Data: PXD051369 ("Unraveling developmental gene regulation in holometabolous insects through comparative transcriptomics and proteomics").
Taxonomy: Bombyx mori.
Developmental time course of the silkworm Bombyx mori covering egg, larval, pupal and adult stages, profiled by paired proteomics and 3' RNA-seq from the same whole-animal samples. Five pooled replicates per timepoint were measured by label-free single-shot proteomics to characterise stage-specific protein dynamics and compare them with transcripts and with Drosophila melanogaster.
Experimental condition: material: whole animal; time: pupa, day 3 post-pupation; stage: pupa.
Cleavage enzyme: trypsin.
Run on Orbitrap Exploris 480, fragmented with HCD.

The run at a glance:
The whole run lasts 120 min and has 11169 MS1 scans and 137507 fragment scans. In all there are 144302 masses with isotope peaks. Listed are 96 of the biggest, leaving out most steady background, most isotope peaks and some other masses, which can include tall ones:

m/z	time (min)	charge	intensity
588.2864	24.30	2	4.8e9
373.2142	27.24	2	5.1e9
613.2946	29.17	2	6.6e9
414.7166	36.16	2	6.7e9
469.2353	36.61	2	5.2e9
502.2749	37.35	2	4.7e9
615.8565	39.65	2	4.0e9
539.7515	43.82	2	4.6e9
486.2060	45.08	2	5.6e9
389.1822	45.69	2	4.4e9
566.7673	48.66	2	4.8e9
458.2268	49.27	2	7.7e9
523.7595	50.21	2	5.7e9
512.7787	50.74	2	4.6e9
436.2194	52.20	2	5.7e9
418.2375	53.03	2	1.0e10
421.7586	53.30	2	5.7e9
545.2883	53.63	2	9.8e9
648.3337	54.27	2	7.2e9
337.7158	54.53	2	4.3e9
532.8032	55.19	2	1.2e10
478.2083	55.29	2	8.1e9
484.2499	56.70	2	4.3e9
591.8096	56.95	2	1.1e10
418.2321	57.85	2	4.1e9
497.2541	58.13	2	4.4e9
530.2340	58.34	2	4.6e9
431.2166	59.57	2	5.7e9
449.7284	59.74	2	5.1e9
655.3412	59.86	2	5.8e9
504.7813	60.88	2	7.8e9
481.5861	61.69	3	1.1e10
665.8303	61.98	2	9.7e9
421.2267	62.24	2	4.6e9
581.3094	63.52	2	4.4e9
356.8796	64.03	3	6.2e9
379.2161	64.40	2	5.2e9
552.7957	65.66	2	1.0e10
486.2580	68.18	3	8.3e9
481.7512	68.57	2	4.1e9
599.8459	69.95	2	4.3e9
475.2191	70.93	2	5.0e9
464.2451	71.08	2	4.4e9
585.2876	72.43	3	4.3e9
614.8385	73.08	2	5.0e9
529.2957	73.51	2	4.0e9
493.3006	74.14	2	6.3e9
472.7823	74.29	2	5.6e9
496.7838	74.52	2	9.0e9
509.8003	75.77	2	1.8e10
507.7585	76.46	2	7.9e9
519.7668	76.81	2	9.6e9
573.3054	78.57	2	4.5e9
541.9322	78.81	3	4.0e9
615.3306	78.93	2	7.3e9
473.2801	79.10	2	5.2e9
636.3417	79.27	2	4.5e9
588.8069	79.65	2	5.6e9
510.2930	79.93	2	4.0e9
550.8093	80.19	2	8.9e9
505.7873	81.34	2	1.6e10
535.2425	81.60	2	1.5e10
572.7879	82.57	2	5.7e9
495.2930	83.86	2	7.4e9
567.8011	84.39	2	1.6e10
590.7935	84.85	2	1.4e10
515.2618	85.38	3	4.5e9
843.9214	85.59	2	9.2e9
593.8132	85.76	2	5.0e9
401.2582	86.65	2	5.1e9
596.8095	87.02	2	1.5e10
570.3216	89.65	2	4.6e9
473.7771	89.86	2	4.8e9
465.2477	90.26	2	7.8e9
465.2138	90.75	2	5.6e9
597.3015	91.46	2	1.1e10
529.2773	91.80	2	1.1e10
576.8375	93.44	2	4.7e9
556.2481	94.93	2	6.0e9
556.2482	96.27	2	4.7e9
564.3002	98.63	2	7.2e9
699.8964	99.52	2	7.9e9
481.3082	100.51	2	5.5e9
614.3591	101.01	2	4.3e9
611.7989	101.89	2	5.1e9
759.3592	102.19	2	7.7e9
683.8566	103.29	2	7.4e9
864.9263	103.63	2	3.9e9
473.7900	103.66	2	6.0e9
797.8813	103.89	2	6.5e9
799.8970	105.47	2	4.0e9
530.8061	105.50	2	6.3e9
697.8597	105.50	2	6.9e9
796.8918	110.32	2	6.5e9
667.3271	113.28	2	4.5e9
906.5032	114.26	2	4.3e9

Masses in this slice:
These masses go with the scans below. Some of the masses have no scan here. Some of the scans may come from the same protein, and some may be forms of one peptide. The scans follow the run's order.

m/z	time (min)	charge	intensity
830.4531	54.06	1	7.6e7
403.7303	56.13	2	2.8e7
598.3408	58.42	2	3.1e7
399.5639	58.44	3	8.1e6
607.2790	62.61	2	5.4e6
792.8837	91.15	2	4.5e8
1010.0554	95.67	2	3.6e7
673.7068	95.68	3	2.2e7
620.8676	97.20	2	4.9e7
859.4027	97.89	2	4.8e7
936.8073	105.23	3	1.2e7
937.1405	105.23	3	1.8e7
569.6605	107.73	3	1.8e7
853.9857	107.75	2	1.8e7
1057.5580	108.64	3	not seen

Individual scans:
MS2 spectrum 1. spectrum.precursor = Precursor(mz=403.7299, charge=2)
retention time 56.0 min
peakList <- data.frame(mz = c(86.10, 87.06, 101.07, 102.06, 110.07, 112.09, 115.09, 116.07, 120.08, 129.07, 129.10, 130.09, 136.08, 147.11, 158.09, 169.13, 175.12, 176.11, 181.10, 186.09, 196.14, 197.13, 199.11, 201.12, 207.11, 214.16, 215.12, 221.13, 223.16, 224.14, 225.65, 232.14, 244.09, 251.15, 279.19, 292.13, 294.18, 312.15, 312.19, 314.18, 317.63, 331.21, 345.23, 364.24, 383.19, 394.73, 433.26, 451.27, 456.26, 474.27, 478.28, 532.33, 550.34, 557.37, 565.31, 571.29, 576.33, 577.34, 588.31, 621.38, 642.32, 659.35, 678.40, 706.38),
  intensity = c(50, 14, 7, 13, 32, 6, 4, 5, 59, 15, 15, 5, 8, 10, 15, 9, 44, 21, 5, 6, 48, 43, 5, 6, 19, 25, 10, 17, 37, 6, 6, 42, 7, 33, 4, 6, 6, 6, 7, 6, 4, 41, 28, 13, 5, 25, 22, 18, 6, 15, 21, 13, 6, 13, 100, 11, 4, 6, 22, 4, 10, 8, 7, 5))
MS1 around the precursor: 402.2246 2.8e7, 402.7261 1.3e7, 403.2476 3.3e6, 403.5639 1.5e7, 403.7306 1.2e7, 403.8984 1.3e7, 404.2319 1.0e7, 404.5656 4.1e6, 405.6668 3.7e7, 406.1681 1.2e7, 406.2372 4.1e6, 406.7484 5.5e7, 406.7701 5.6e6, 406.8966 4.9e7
Interpreted peaks:
L/I immonium: 86.10
a1: 101.07
R-NH3 immonium: 112.09
F immonium: 120.08
y1-NH3: 158.09
y1: 175.12
a2: 214.16
b2-H2O: 224.14
SFG internal: 292.13
b3-NH3: 312.15
y3-NH3: 314.18
y3: 331.21
precursor-H2O^2: 394.73
y4: 478.28
y5: 565.31
y6: 678.40
Best hit: QISFGVR
Certainty: secure
Alternative assignments: none in contention
From: Tripeptidyl-peptidase 2 (A0A8R1WFF1)
Likely interfering peptide: HIISVANEIGR, 3+, precursor 403.56. Ions: y2 232.14, b2 251.15, y3 345.23, b3 364.24, b4 451.27, y4 474.27, b5 550.34, y5 588.31, b6 621.38, y6 659.35

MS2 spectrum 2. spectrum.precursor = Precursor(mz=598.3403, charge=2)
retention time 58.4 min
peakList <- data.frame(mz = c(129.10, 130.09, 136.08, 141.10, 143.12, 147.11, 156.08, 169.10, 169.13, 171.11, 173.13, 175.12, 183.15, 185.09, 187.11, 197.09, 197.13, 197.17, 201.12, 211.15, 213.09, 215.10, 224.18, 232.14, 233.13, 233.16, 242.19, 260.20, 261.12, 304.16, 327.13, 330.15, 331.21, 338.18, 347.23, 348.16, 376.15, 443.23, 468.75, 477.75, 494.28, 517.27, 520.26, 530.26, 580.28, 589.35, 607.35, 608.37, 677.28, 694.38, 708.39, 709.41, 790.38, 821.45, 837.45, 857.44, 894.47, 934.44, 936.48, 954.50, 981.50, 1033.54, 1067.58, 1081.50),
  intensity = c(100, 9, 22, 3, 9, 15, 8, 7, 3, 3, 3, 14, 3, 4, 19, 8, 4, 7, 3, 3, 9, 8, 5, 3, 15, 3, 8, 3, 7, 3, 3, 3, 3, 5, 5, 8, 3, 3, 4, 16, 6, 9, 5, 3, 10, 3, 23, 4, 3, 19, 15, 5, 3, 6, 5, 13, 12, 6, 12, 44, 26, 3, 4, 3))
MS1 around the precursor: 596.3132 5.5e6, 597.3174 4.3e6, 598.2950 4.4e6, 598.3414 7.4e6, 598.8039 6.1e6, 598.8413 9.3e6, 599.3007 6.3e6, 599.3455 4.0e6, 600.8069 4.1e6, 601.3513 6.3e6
Interpreted peaks:
y1-H2O: 129.10
y1-NH3: 130.09
Y immonium: 136.08
y1: 147.11
b2-H2O: 224.18
b2: 242.19
y2: 260.20
PYS-H2O internal: 330.15
y3: 347.23
PYS internal: 348.16
b8^2: 468.75
y8^2: 477.75
y5: 607.35
y6: 694.38
y7: 857.44
b8: 936.48
y8: 954.50
y9: 1067.58
Best hit: KLPYSPYSIK
Certainty: secure
Alternative assignments: none in contention
From: Tripeptidyl-peptidase 2 (A0A8R1WFF1)

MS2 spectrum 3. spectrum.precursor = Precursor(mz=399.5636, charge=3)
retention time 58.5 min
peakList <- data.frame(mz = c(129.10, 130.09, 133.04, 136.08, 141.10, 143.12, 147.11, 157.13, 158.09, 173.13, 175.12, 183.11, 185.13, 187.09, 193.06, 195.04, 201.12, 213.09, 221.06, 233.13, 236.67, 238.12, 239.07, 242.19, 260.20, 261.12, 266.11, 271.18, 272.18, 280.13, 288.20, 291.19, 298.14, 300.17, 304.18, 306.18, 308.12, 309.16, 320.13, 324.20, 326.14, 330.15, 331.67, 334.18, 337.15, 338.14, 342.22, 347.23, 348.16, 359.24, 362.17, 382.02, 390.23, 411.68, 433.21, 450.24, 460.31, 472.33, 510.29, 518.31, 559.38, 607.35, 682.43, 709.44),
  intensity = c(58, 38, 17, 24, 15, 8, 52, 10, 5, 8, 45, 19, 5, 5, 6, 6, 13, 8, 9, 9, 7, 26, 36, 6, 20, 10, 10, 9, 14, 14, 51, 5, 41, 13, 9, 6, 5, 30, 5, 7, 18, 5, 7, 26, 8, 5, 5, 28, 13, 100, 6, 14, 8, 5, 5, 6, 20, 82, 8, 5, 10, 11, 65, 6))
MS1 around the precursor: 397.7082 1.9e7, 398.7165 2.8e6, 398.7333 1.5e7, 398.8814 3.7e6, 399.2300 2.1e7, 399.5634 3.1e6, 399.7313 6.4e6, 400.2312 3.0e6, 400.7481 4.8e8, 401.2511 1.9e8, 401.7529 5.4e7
Interpreted peaks:
y1-H2O: 129.10
y1-NH3: 130.09
Y immonium: 136.08
y1: 147.11
b2: 242.19
y2: 260.20
y5^2: 304.18
y3: 347.23
y4: 510.29
y5: 607.35
Best hit: KLPYSPYSIK isolated at M+1
Certainty: secure
Alternative assignments: none in contention
From: Tripeptidyl-peptidase 2 (A0A8R1WFF1)

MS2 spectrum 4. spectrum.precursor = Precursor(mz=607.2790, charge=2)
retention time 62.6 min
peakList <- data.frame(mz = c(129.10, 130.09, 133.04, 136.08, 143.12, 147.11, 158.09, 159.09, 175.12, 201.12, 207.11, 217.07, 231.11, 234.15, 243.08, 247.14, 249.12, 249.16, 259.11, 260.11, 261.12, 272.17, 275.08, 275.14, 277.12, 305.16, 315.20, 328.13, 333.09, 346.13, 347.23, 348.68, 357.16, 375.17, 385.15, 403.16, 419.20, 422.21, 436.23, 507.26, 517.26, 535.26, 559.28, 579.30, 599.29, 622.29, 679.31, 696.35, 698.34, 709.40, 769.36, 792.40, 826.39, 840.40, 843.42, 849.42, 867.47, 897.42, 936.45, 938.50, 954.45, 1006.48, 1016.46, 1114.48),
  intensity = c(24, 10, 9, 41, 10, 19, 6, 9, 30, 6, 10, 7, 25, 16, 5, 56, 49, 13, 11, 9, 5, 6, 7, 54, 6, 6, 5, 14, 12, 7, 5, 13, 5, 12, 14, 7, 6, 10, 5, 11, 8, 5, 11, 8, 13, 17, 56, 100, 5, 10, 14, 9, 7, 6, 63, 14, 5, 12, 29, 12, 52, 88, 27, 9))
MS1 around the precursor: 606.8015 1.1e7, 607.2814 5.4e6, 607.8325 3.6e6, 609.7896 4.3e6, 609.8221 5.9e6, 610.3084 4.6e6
Interpreted peaks:
C(cam) immonium: 133.04
y1-NH3: 158.09
W immonium: 159.09
y1: 175.12
b2: 260.11
y4-H2O: 517.26
y4: 535.26
y5: 622.29
y6: 769.36
y7: 840.40
y8: 897.42
y9: 954.45
y10: 1114.48
Best hit: VC[+57.0215]GGAFSWSSR
Certainty: probable
Alternative assignments: none in contention
From: Tripeptidyl-peptidase 2 (A0A8R1WFF1)

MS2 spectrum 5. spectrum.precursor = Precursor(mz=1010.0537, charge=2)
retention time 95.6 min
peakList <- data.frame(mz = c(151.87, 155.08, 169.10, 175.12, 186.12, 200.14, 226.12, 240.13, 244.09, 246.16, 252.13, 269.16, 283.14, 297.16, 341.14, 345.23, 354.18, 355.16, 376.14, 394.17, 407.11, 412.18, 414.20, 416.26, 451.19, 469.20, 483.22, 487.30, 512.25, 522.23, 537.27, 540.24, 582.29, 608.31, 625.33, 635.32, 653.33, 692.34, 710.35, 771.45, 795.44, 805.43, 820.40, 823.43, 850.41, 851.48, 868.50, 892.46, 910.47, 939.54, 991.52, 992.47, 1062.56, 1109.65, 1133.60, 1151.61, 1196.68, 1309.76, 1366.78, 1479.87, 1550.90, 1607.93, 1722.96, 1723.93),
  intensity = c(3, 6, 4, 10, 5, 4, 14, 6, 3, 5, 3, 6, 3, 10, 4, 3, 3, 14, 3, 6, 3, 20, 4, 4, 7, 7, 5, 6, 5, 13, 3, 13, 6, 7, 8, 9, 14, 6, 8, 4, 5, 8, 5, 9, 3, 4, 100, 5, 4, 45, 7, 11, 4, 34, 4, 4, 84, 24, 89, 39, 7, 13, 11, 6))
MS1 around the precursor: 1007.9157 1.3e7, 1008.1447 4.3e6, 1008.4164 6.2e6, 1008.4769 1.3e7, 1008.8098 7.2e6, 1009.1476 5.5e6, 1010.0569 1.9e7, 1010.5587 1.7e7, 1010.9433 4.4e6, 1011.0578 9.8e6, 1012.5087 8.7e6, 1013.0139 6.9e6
Interpreted peaks:
b2: 155.08
PA internal: 169.10
y1: 175.12
b3: 226.12
PAA internal: 240.13
ADG internal: 244.09
y2: 246.16
a4: 269.16
APGG internal: 283.14
b4: 297.16
y3: 345.23
PAAD internal: 355.16
b5-H2O: 394.17
b5: 412.18
y4: 416.26
b6-H2O: 451.19
b6: 469.20
PAADGA internal: 483.22
y5: 487.30
a7: 512.25
b7-H2O: 522.23
b7: 540.24
a8: 625.33
b8-H2O: 635.32
b8: 653.33
b9-H2O: 692.34
b9: 710.35
y9: 771.45
a10: 795.44
b10-H2O: 805.43
b10: 823.43
y10-NH3: 851.48
y10: 868.50
b11-H2O: 892.46
b11: 910.47
y11: 939.54
b12-H2O: 991.52
b13-H2O: 1062.56
y13: 1109.65
b14-H2O: 1133.60
b14: 1151.61
y14: 1196.68
y15: 1309.76
y16: 1366.78
y17: 1479.87
y18: 1550.90
y19: 1607.93
y20: 1722.96
Best hit: GPAADGALGLSVAAPGGAVAAVAR
Certainty: secure
Alternative assignments: none in contention
From: Tripeptidyl-peptidase 2 (A0A8R1WFF1)

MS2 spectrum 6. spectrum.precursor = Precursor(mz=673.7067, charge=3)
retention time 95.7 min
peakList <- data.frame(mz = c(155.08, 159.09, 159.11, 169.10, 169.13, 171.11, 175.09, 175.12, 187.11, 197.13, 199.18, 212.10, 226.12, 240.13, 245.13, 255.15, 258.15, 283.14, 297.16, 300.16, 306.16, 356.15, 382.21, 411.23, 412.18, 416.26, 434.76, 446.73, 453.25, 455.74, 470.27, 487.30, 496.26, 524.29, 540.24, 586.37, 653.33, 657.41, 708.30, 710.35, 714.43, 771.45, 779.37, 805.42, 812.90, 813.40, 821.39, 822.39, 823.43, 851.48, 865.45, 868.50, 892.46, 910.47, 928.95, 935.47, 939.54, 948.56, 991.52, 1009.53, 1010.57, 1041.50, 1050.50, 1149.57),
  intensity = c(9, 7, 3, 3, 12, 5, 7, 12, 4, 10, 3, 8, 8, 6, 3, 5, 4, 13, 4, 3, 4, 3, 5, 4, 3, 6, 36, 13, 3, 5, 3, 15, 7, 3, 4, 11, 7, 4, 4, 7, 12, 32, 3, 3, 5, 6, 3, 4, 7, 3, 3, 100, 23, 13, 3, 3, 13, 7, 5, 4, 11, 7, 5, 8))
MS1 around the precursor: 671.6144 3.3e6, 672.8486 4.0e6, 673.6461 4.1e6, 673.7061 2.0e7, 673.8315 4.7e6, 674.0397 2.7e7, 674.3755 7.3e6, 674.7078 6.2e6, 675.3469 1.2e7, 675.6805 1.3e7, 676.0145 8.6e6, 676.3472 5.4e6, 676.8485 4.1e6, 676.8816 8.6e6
The same neutral mass as scan 5, in a different charge state and at about the same time. The peaks in common include scan 5's b10, b11, y1, y4, y5, y9, y10 and y11.
Interpreted peaks:
b2: 155.08
SV-CO internal: 159.11
PA internal: 169.10
LG internal: 171.11
y1: 175.12
SV internal: 187.11
PGG internal: 212.10
b3: 226.12
PAA internal: 240.13
GLS internal: 258.15
APGG internal: 283.14
b4: 297.16
PGGAV internal: 382.21
b5: 412.18
y4: 416.26
y10^2: 434.76
PGGAVA internal: 453.25
y11^2: 470.27
y5: 487.30
b7: 540.24
y6: 586.37
b8: 653.33
b9: 710.35
y8: 714.43
y9: 771.45
b10-H2O: 805.42
b10: 823.43
y10-NH3: 851.48
y10: 868.50
b11-H2O: 892.46
b11: 910.47
y11: 939.54
b12-H2O: 991.52
b12: 1009.53
y12: 1010.57
Best hit: GPAADGALGLSVAAPGGAVAAVAR
Certainty: secure
Alternative assignments: none in contention
From: Tripeptidyl-peptidase 2 (A0A8R1WFF1)

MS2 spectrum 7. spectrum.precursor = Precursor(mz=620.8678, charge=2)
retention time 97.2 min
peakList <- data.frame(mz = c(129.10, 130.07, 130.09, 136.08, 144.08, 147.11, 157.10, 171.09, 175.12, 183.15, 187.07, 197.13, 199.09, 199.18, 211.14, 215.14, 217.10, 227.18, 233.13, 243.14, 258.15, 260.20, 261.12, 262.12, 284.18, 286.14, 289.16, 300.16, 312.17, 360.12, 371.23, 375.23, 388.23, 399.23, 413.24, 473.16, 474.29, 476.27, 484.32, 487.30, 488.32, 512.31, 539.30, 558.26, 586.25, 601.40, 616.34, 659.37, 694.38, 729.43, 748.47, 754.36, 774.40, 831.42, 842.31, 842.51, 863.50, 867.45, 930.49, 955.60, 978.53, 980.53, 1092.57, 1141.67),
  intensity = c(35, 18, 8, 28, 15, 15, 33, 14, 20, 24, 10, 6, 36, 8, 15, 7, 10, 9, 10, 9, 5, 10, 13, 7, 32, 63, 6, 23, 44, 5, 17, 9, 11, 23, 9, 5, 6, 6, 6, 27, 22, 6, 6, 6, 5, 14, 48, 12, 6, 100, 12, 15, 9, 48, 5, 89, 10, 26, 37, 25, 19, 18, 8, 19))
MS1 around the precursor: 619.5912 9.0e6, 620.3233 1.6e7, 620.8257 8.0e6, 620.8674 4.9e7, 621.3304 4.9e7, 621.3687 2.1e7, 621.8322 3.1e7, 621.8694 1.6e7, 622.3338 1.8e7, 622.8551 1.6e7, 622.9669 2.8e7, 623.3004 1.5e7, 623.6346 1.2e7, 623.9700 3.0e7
Interpreted peaks:
a2: 129.10
b2: 157.10
y1: 175.12
GE internal: 187.07
II-CO internal: 199.18
EI-CO internal: 215.14
II internal: 227.18
EI internal: 243.14
a3: 258.15
b3: 286.14
y2: 289.16
GEI internal: 300.16
a4: 371.23
y3: 388.23
b4: 399.23
GEII internal: 413.24
a5: 484.32
y4: 487.30
b5: 512.31
y5: 616.34
y6: 729.43
y7: 842.51
y8: 955.60
y10: 1141.67
Best hit: VGEIILEVVNR
Certainty: secure
Alternative assignments: none in contention
From: Tripeptidyl-peptidase 2 (A0A8R1WFF1)

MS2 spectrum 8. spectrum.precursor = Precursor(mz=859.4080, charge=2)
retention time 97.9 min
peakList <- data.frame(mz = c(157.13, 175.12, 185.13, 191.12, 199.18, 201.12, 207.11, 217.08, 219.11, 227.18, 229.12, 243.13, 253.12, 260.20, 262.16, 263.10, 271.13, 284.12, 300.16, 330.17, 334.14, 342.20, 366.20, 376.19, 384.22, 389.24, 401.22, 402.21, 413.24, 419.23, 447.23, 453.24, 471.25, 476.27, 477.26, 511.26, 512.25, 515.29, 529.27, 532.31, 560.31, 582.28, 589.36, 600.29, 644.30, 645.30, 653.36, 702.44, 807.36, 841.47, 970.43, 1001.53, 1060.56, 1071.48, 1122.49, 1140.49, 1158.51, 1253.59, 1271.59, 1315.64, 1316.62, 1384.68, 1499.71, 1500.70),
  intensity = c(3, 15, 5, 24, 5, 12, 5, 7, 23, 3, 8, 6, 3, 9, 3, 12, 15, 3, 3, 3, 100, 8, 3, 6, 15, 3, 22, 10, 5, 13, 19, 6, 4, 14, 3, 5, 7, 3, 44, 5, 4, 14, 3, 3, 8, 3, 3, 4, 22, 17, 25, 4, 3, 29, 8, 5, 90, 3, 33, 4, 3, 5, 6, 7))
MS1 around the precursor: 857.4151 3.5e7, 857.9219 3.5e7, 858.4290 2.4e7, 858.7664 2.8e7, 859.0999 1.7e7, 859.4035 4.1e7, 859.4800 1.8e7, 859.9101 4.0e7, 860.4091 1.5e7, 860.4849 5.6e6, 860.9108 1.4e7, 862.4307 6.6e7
Interpreted peaks:
y1: 175.12
a2: 191.12
LL-CO internal: 199.18
LS internal: 201.12
b2: 219.11
LL internal: 227.18
DL internal: 229.12
FD internal: 263.10
b3: 334.14
DLL internal: 342.20
FDL internal: 376.19
y3: 401.22
a4: 419.23
b4: 447.23
y4-H2O: 511.26
y4-NH3: 512.25
y4: 529.27
a5: 532.31
b5: 560.31
y5: 644.30
y6: 807.36
y7: 970.43
y8: 1071.48
y9-H2O: 1140.49
y9: 1158.51
y10-H2O: 1253.59
y10: 1271.59
y11: 1384.68
y12: 1499.71
y12+i: 1500.70
Best hit: AFDLLSTYYDQPER
Certainty: secure
Alternative assignments: none in contention
From: Tripeptidyl-peptidase 2 (A0A8R1WFF1)

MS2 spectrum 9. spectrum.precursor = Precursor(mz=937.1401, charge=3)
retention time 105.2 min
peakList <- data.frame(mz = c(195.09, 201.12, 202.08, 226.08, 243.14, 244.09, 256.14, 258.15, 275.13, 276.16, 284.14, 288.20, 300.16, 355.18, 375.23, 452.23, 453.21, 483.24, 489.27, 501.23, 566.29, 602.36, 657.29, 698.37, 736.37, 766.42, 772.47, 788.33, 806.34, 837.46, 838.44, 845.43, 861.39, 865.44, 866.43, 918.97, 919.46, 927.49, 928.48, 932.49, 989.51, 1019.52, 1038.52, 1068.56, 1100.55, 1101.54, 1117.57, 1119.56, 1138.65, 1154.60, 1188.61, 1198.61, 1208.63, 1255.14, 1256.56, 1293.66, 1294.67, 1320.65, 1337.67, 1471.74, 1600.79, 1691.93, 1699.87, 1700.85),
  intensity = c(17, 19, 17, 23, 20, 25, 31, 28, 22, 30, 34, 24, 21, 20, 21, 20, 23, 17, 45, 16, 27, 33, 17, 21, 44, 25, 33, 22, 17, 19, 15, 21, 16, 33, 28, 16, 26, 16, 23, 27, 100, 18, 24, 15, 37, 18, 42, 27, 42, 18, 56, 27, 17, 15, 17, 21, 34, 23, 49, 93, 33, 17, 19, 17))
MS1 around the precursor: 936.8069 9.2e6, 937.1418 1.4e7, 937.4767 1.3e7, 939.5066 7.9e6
Interpreted peaks:
TV internal: 201.12
NS internal: 202.08
EN-H2O internal: 226.08
LE internal: 243.14
EN internal: 244.09
PW-CO internal: 256.14
y2-H2O: 258.15
y2: 276.16
PW internal: 284.14
b3: 300.16
PWA internal: 355.18
y3: 375.23
SHVE internal: 453.21
PWAQ internal: 483.24
y4: 489.27
b5: 501.23
y5: 602.36
y13^2: 736.37
y7: 772.47
y16^2: 918.97
y8: 932.49
y9: 989.51
y19^2: 1068.56
y10-NH3: 1100.55
y10: 1117.57
y21^2: 1154.60
y11: 1188.61
b12: 1208.63
y23^2: 1255.14
b13-NH3: 1320.65
b13: 1337.67
y13: 1471.74
y14: 1600.79
y15: 1699.87
Best hit: GLENSATVLSHVEPWAQGC[+57.0215]GLLNVEK isolated at M+1
Certainty: secure
Alternative assignments: none in contention
From: Tripeptidyl-peptidase 2 (A0A8R1WFF1)

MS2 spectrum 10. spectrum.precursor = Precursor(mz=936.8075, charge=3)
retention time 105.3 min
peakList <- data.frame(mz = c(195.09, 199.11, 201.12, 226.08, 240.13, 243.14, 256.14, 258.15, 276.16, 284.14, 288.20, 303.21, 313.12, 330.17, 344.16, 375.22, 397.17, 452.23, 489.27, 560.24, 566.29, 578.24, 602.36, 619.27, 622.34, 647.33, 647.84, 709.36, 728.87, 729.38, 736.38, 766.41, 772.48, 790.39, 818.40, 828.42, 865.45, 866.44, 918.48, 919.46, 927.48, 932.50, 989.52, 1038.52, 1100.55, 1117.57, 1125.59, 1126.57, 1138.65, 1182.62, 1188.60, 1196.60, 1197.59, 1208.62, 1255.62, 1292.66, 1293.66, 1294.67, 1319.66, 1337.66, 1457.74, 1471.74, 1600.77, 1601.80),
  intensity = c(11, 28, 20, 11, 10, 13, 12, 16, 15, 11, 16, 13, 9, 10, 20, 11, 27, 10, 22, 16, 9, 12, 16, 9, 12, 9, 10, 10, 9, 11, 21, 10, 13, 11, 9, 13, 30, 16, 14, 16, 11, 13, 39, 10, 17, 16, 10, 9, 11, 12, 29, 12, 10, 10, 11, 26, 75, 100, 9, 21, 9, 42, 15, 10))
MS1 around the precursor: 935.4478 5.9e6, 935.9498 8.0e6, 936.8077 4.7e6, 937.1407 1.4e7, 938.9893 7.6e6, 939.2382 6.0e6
Interpreted peaks:
y2-H2O: 258.15
y2: 276.16
y3: 375.22
b4-NH3: 397.17
y4: 489.27
y5: 602.36
b14-NH3^2: 709.36
y13^2: 736.38
y8: 932.50
y9: 989.52
y10-NH3: 1100.55
y10: 1117.57
y11: 1188.60
b12: 1208.62
y24^2: 1319.66
b13: 1337.66
y13: 1471.74
y14: 1600.77
Best hit: GLENSATVLSHVEPWAQGC[+57.0215]GLLNVEK
Certainty: probable
Alternative assignments: none in contention
From: Tripeptidyl-peptidase 2 (A0A8R1WFF1)

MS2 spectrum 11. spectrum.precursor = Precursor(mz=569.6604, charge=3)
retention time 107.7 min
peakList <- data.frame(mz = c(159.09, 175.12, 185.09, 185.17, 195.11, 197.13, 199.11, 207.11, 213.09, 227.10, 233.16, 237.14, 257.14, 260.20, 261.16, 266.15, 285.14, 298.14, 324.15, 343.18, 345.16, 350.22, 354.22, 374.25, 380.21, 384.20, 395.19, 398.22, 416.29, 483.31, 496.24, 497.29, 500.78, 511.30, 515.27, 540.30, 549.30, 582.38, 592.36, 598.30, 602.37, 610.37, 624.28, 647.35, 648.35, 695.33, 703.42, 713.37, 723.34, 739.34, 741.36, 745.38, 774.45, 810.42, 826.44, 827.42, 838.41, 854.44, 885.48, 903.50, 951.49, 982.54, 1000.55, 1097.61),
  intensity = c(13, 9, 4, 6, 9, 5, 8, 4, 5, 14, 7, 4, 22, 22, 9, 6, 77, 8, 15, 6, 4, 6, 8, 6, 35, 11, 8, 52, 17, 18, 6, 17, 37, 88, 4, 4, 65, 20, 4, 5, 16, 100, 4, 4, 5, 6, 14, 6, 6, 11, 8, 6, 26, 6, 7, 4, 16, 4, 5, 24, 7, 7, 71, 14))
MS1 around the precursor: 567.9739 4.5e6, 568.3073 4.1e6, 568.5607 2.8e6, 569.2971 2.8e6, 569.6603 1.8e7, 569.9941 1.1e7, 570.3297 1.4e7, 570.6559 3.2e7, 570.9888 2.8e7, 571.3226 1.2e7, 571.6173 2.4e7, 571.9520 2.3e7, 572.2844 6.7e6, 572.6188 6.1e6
Interpreted peaks:
W immonium: 159.09
PP internal: 195.11
VP internal: 197.13
PE-CO internal: 199.11
PE internal: 227.10
FL-CO internal: 233.16
a2: 257.14
y2: 260.20
FL internal: 261.16
b2: 285.14
PEA internal: 298.14
PPE internal: 324.15
WGV internal: 343.18
TWG internal: 345.16
b6^2: 354.22
FLI internal: 374.25
b3-H2O: 380.21
PPEA internal: 395.19
b3: 398.22
y4: 416.29
a4: 483.31
PPEAT internal: 496.24
y9^2: 500.78
b4: 511.30
y10-H2O^2: 540.30
y10^2: 549.30
a5: 582.38
b5-H2O: 592.36
y5: 602.37
b5: 610.37
y6: 703.42
y7: 774.45
y8-H2O: 885.48
y8: 903.50
y9-H2O: 982.54
y9: 1000.55
y10: 1097.61
Best hit: HFLIVPPEATWGVLK
Certainty: secure
Alternative assignments: none in contention
From: Tripeptidyl-peptidase 2 (A0A8R1WFF1)

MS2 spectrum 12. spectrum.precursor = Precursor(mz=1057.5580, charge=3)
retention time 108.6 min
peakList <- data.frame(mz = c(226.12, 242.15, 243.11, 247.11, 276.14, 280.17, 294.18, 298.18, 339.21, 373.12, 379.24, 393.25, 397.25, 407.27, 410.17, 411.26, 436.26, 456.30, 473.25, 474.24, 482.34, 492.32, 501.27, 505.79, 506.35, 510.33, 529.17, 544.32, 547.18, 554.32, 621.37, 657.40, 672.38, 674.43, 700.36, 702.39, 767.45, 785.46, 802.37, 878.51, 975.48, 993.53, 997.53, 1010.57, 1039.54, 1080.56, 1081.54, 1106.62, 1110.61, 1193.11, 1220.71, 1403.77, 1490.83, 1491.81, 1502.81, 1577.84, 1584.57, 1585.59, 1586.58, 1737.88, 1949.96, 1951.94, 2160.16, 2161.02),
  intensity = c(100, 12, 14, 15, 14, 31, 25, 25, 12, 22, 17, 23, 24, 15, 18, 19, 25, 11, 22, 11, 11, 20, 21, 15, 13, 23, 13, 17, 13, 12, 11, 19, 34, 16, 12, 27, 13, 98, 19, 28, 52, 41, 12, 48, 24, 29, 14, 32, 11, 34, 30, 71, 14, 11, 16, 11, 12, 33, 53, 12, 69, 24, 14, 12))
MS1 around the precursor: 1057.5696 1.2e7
Interpreted peaks:
QP internal: 226.12
FQ internal: 276.14
PVT-H2O internal: 280.17
y2: 294.18
PVT internal: 298.18
QPL internal: 339.21
PDC[+57.0215] internal: 373.12
b4-H2O: 393.25
PVTV internal: 397.25
y3: 407.27
b4: 411.26
PQPL internal: 436.26
a5: 482.34
b5-H2O: 492.32
b5: 510.33
PVTVF internal: 544.32
PDC[+57.0215]SS internal: 547.18
y5: 621.37
b6: 657.40
PVTVFQ internal: 672.38
y12^2: 702.39
b7-H2O: 767.45
b7: 785.46
y7: 878.51
y17^2: 975.48
y8: 993.53
b9: 1010.57
y19^2: 1080.56
y9: 1106.62
y21^2: 1193.11
b11: 1220.71
y12: 1403.77
y13: 1490.83
y14: 1577.84
y15: 1737.88
y17: 1949.96
Best hit: IPVTVFQPQPLPDC[+57.0215]SSPTVIDEKDVLFK isolated at M+1
Certainty: secure
Alternative assignments: none in contention
From: Tripeptidyl-peptidase 2 (A0A8R1WFF1)

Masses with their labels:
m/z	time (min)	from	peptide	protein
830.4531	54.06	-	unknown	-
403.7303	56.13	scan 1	QISFGVR	Tripeptidyl-peptidase 2 (A0A8R1WFF1)
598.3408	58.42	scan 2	KLPYSPYSIK	Tripeptidyl-peptidase 2 (A0A8R1WFF1)
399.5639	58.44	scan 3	KLPYSPYSIK isolated at M+1	Tripeptidyl-peptidase 2 (A0A8R1WFF1)
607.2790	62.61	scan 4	VC[+57.0215]GGAFSWSSR	Tripeptidyl-peptidase 2 (A0A8R1WFF1)
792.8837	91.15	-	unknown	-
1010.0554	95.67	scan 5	GPAADGALGLSVAAPGGAVAAVAR	Tripeptidyl-peptidase 2 (A0A8R1WFF1)
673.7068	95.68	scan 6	GPAADGALGLSVAAPGGAVAAVAR	Tripeptidyl-peptidase 2 (A0A8R1WFF1)
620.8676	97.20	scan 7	VGEIILEVVNR	Tripeptidyl-peptidase 2 (A0A8R1WFF1)
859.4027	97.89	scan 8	AFDLLSTYYDQPER	Tripeptidyl-peptidase 2 (A0A8R1WFF1)
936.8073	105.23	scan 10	GLENSATVLSHVEPWAQGC[+57.0215]GLLNVEK	Tripeptidyl-peptidase 2 (A0A8R1WFF1)
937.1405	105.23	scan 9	GLENSATVLSHVEPWAQGC[+57.0215]GLLNVEK isolated at M+1	Tripeptidyl-peptidase 2 (A0A8R1WFF1)
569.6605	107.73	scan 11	HFLIVPPEATWGVLK	Tripeptidyl-peptidase 2 (A0A8R1WFF1)
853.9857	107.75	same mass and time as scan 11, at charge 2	HFLIVPPEATWGVLK	Tripeptidyl-peptidase 2 (A0A8R1WFF1)
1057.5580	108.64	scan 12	IPVTVFQPQPLPDC[+57.0215]SSPTVIDEKDVLFK isolated at M+1	Tripeptidyl-peptidase 2 (A0A8R1WFF1)

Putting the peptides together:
- Scans 1, 2, 3, 4, 5, 6, 7, 8, 9, 10, 11 and 12: 9 peptides of Tripeptidyl-peptidase 2 (A0A8R1WFF1). These scans cover residues 414-424, 476-510, 544-553, 555-594, 647-653, 712-739 and 746-760 of its 1332 residues.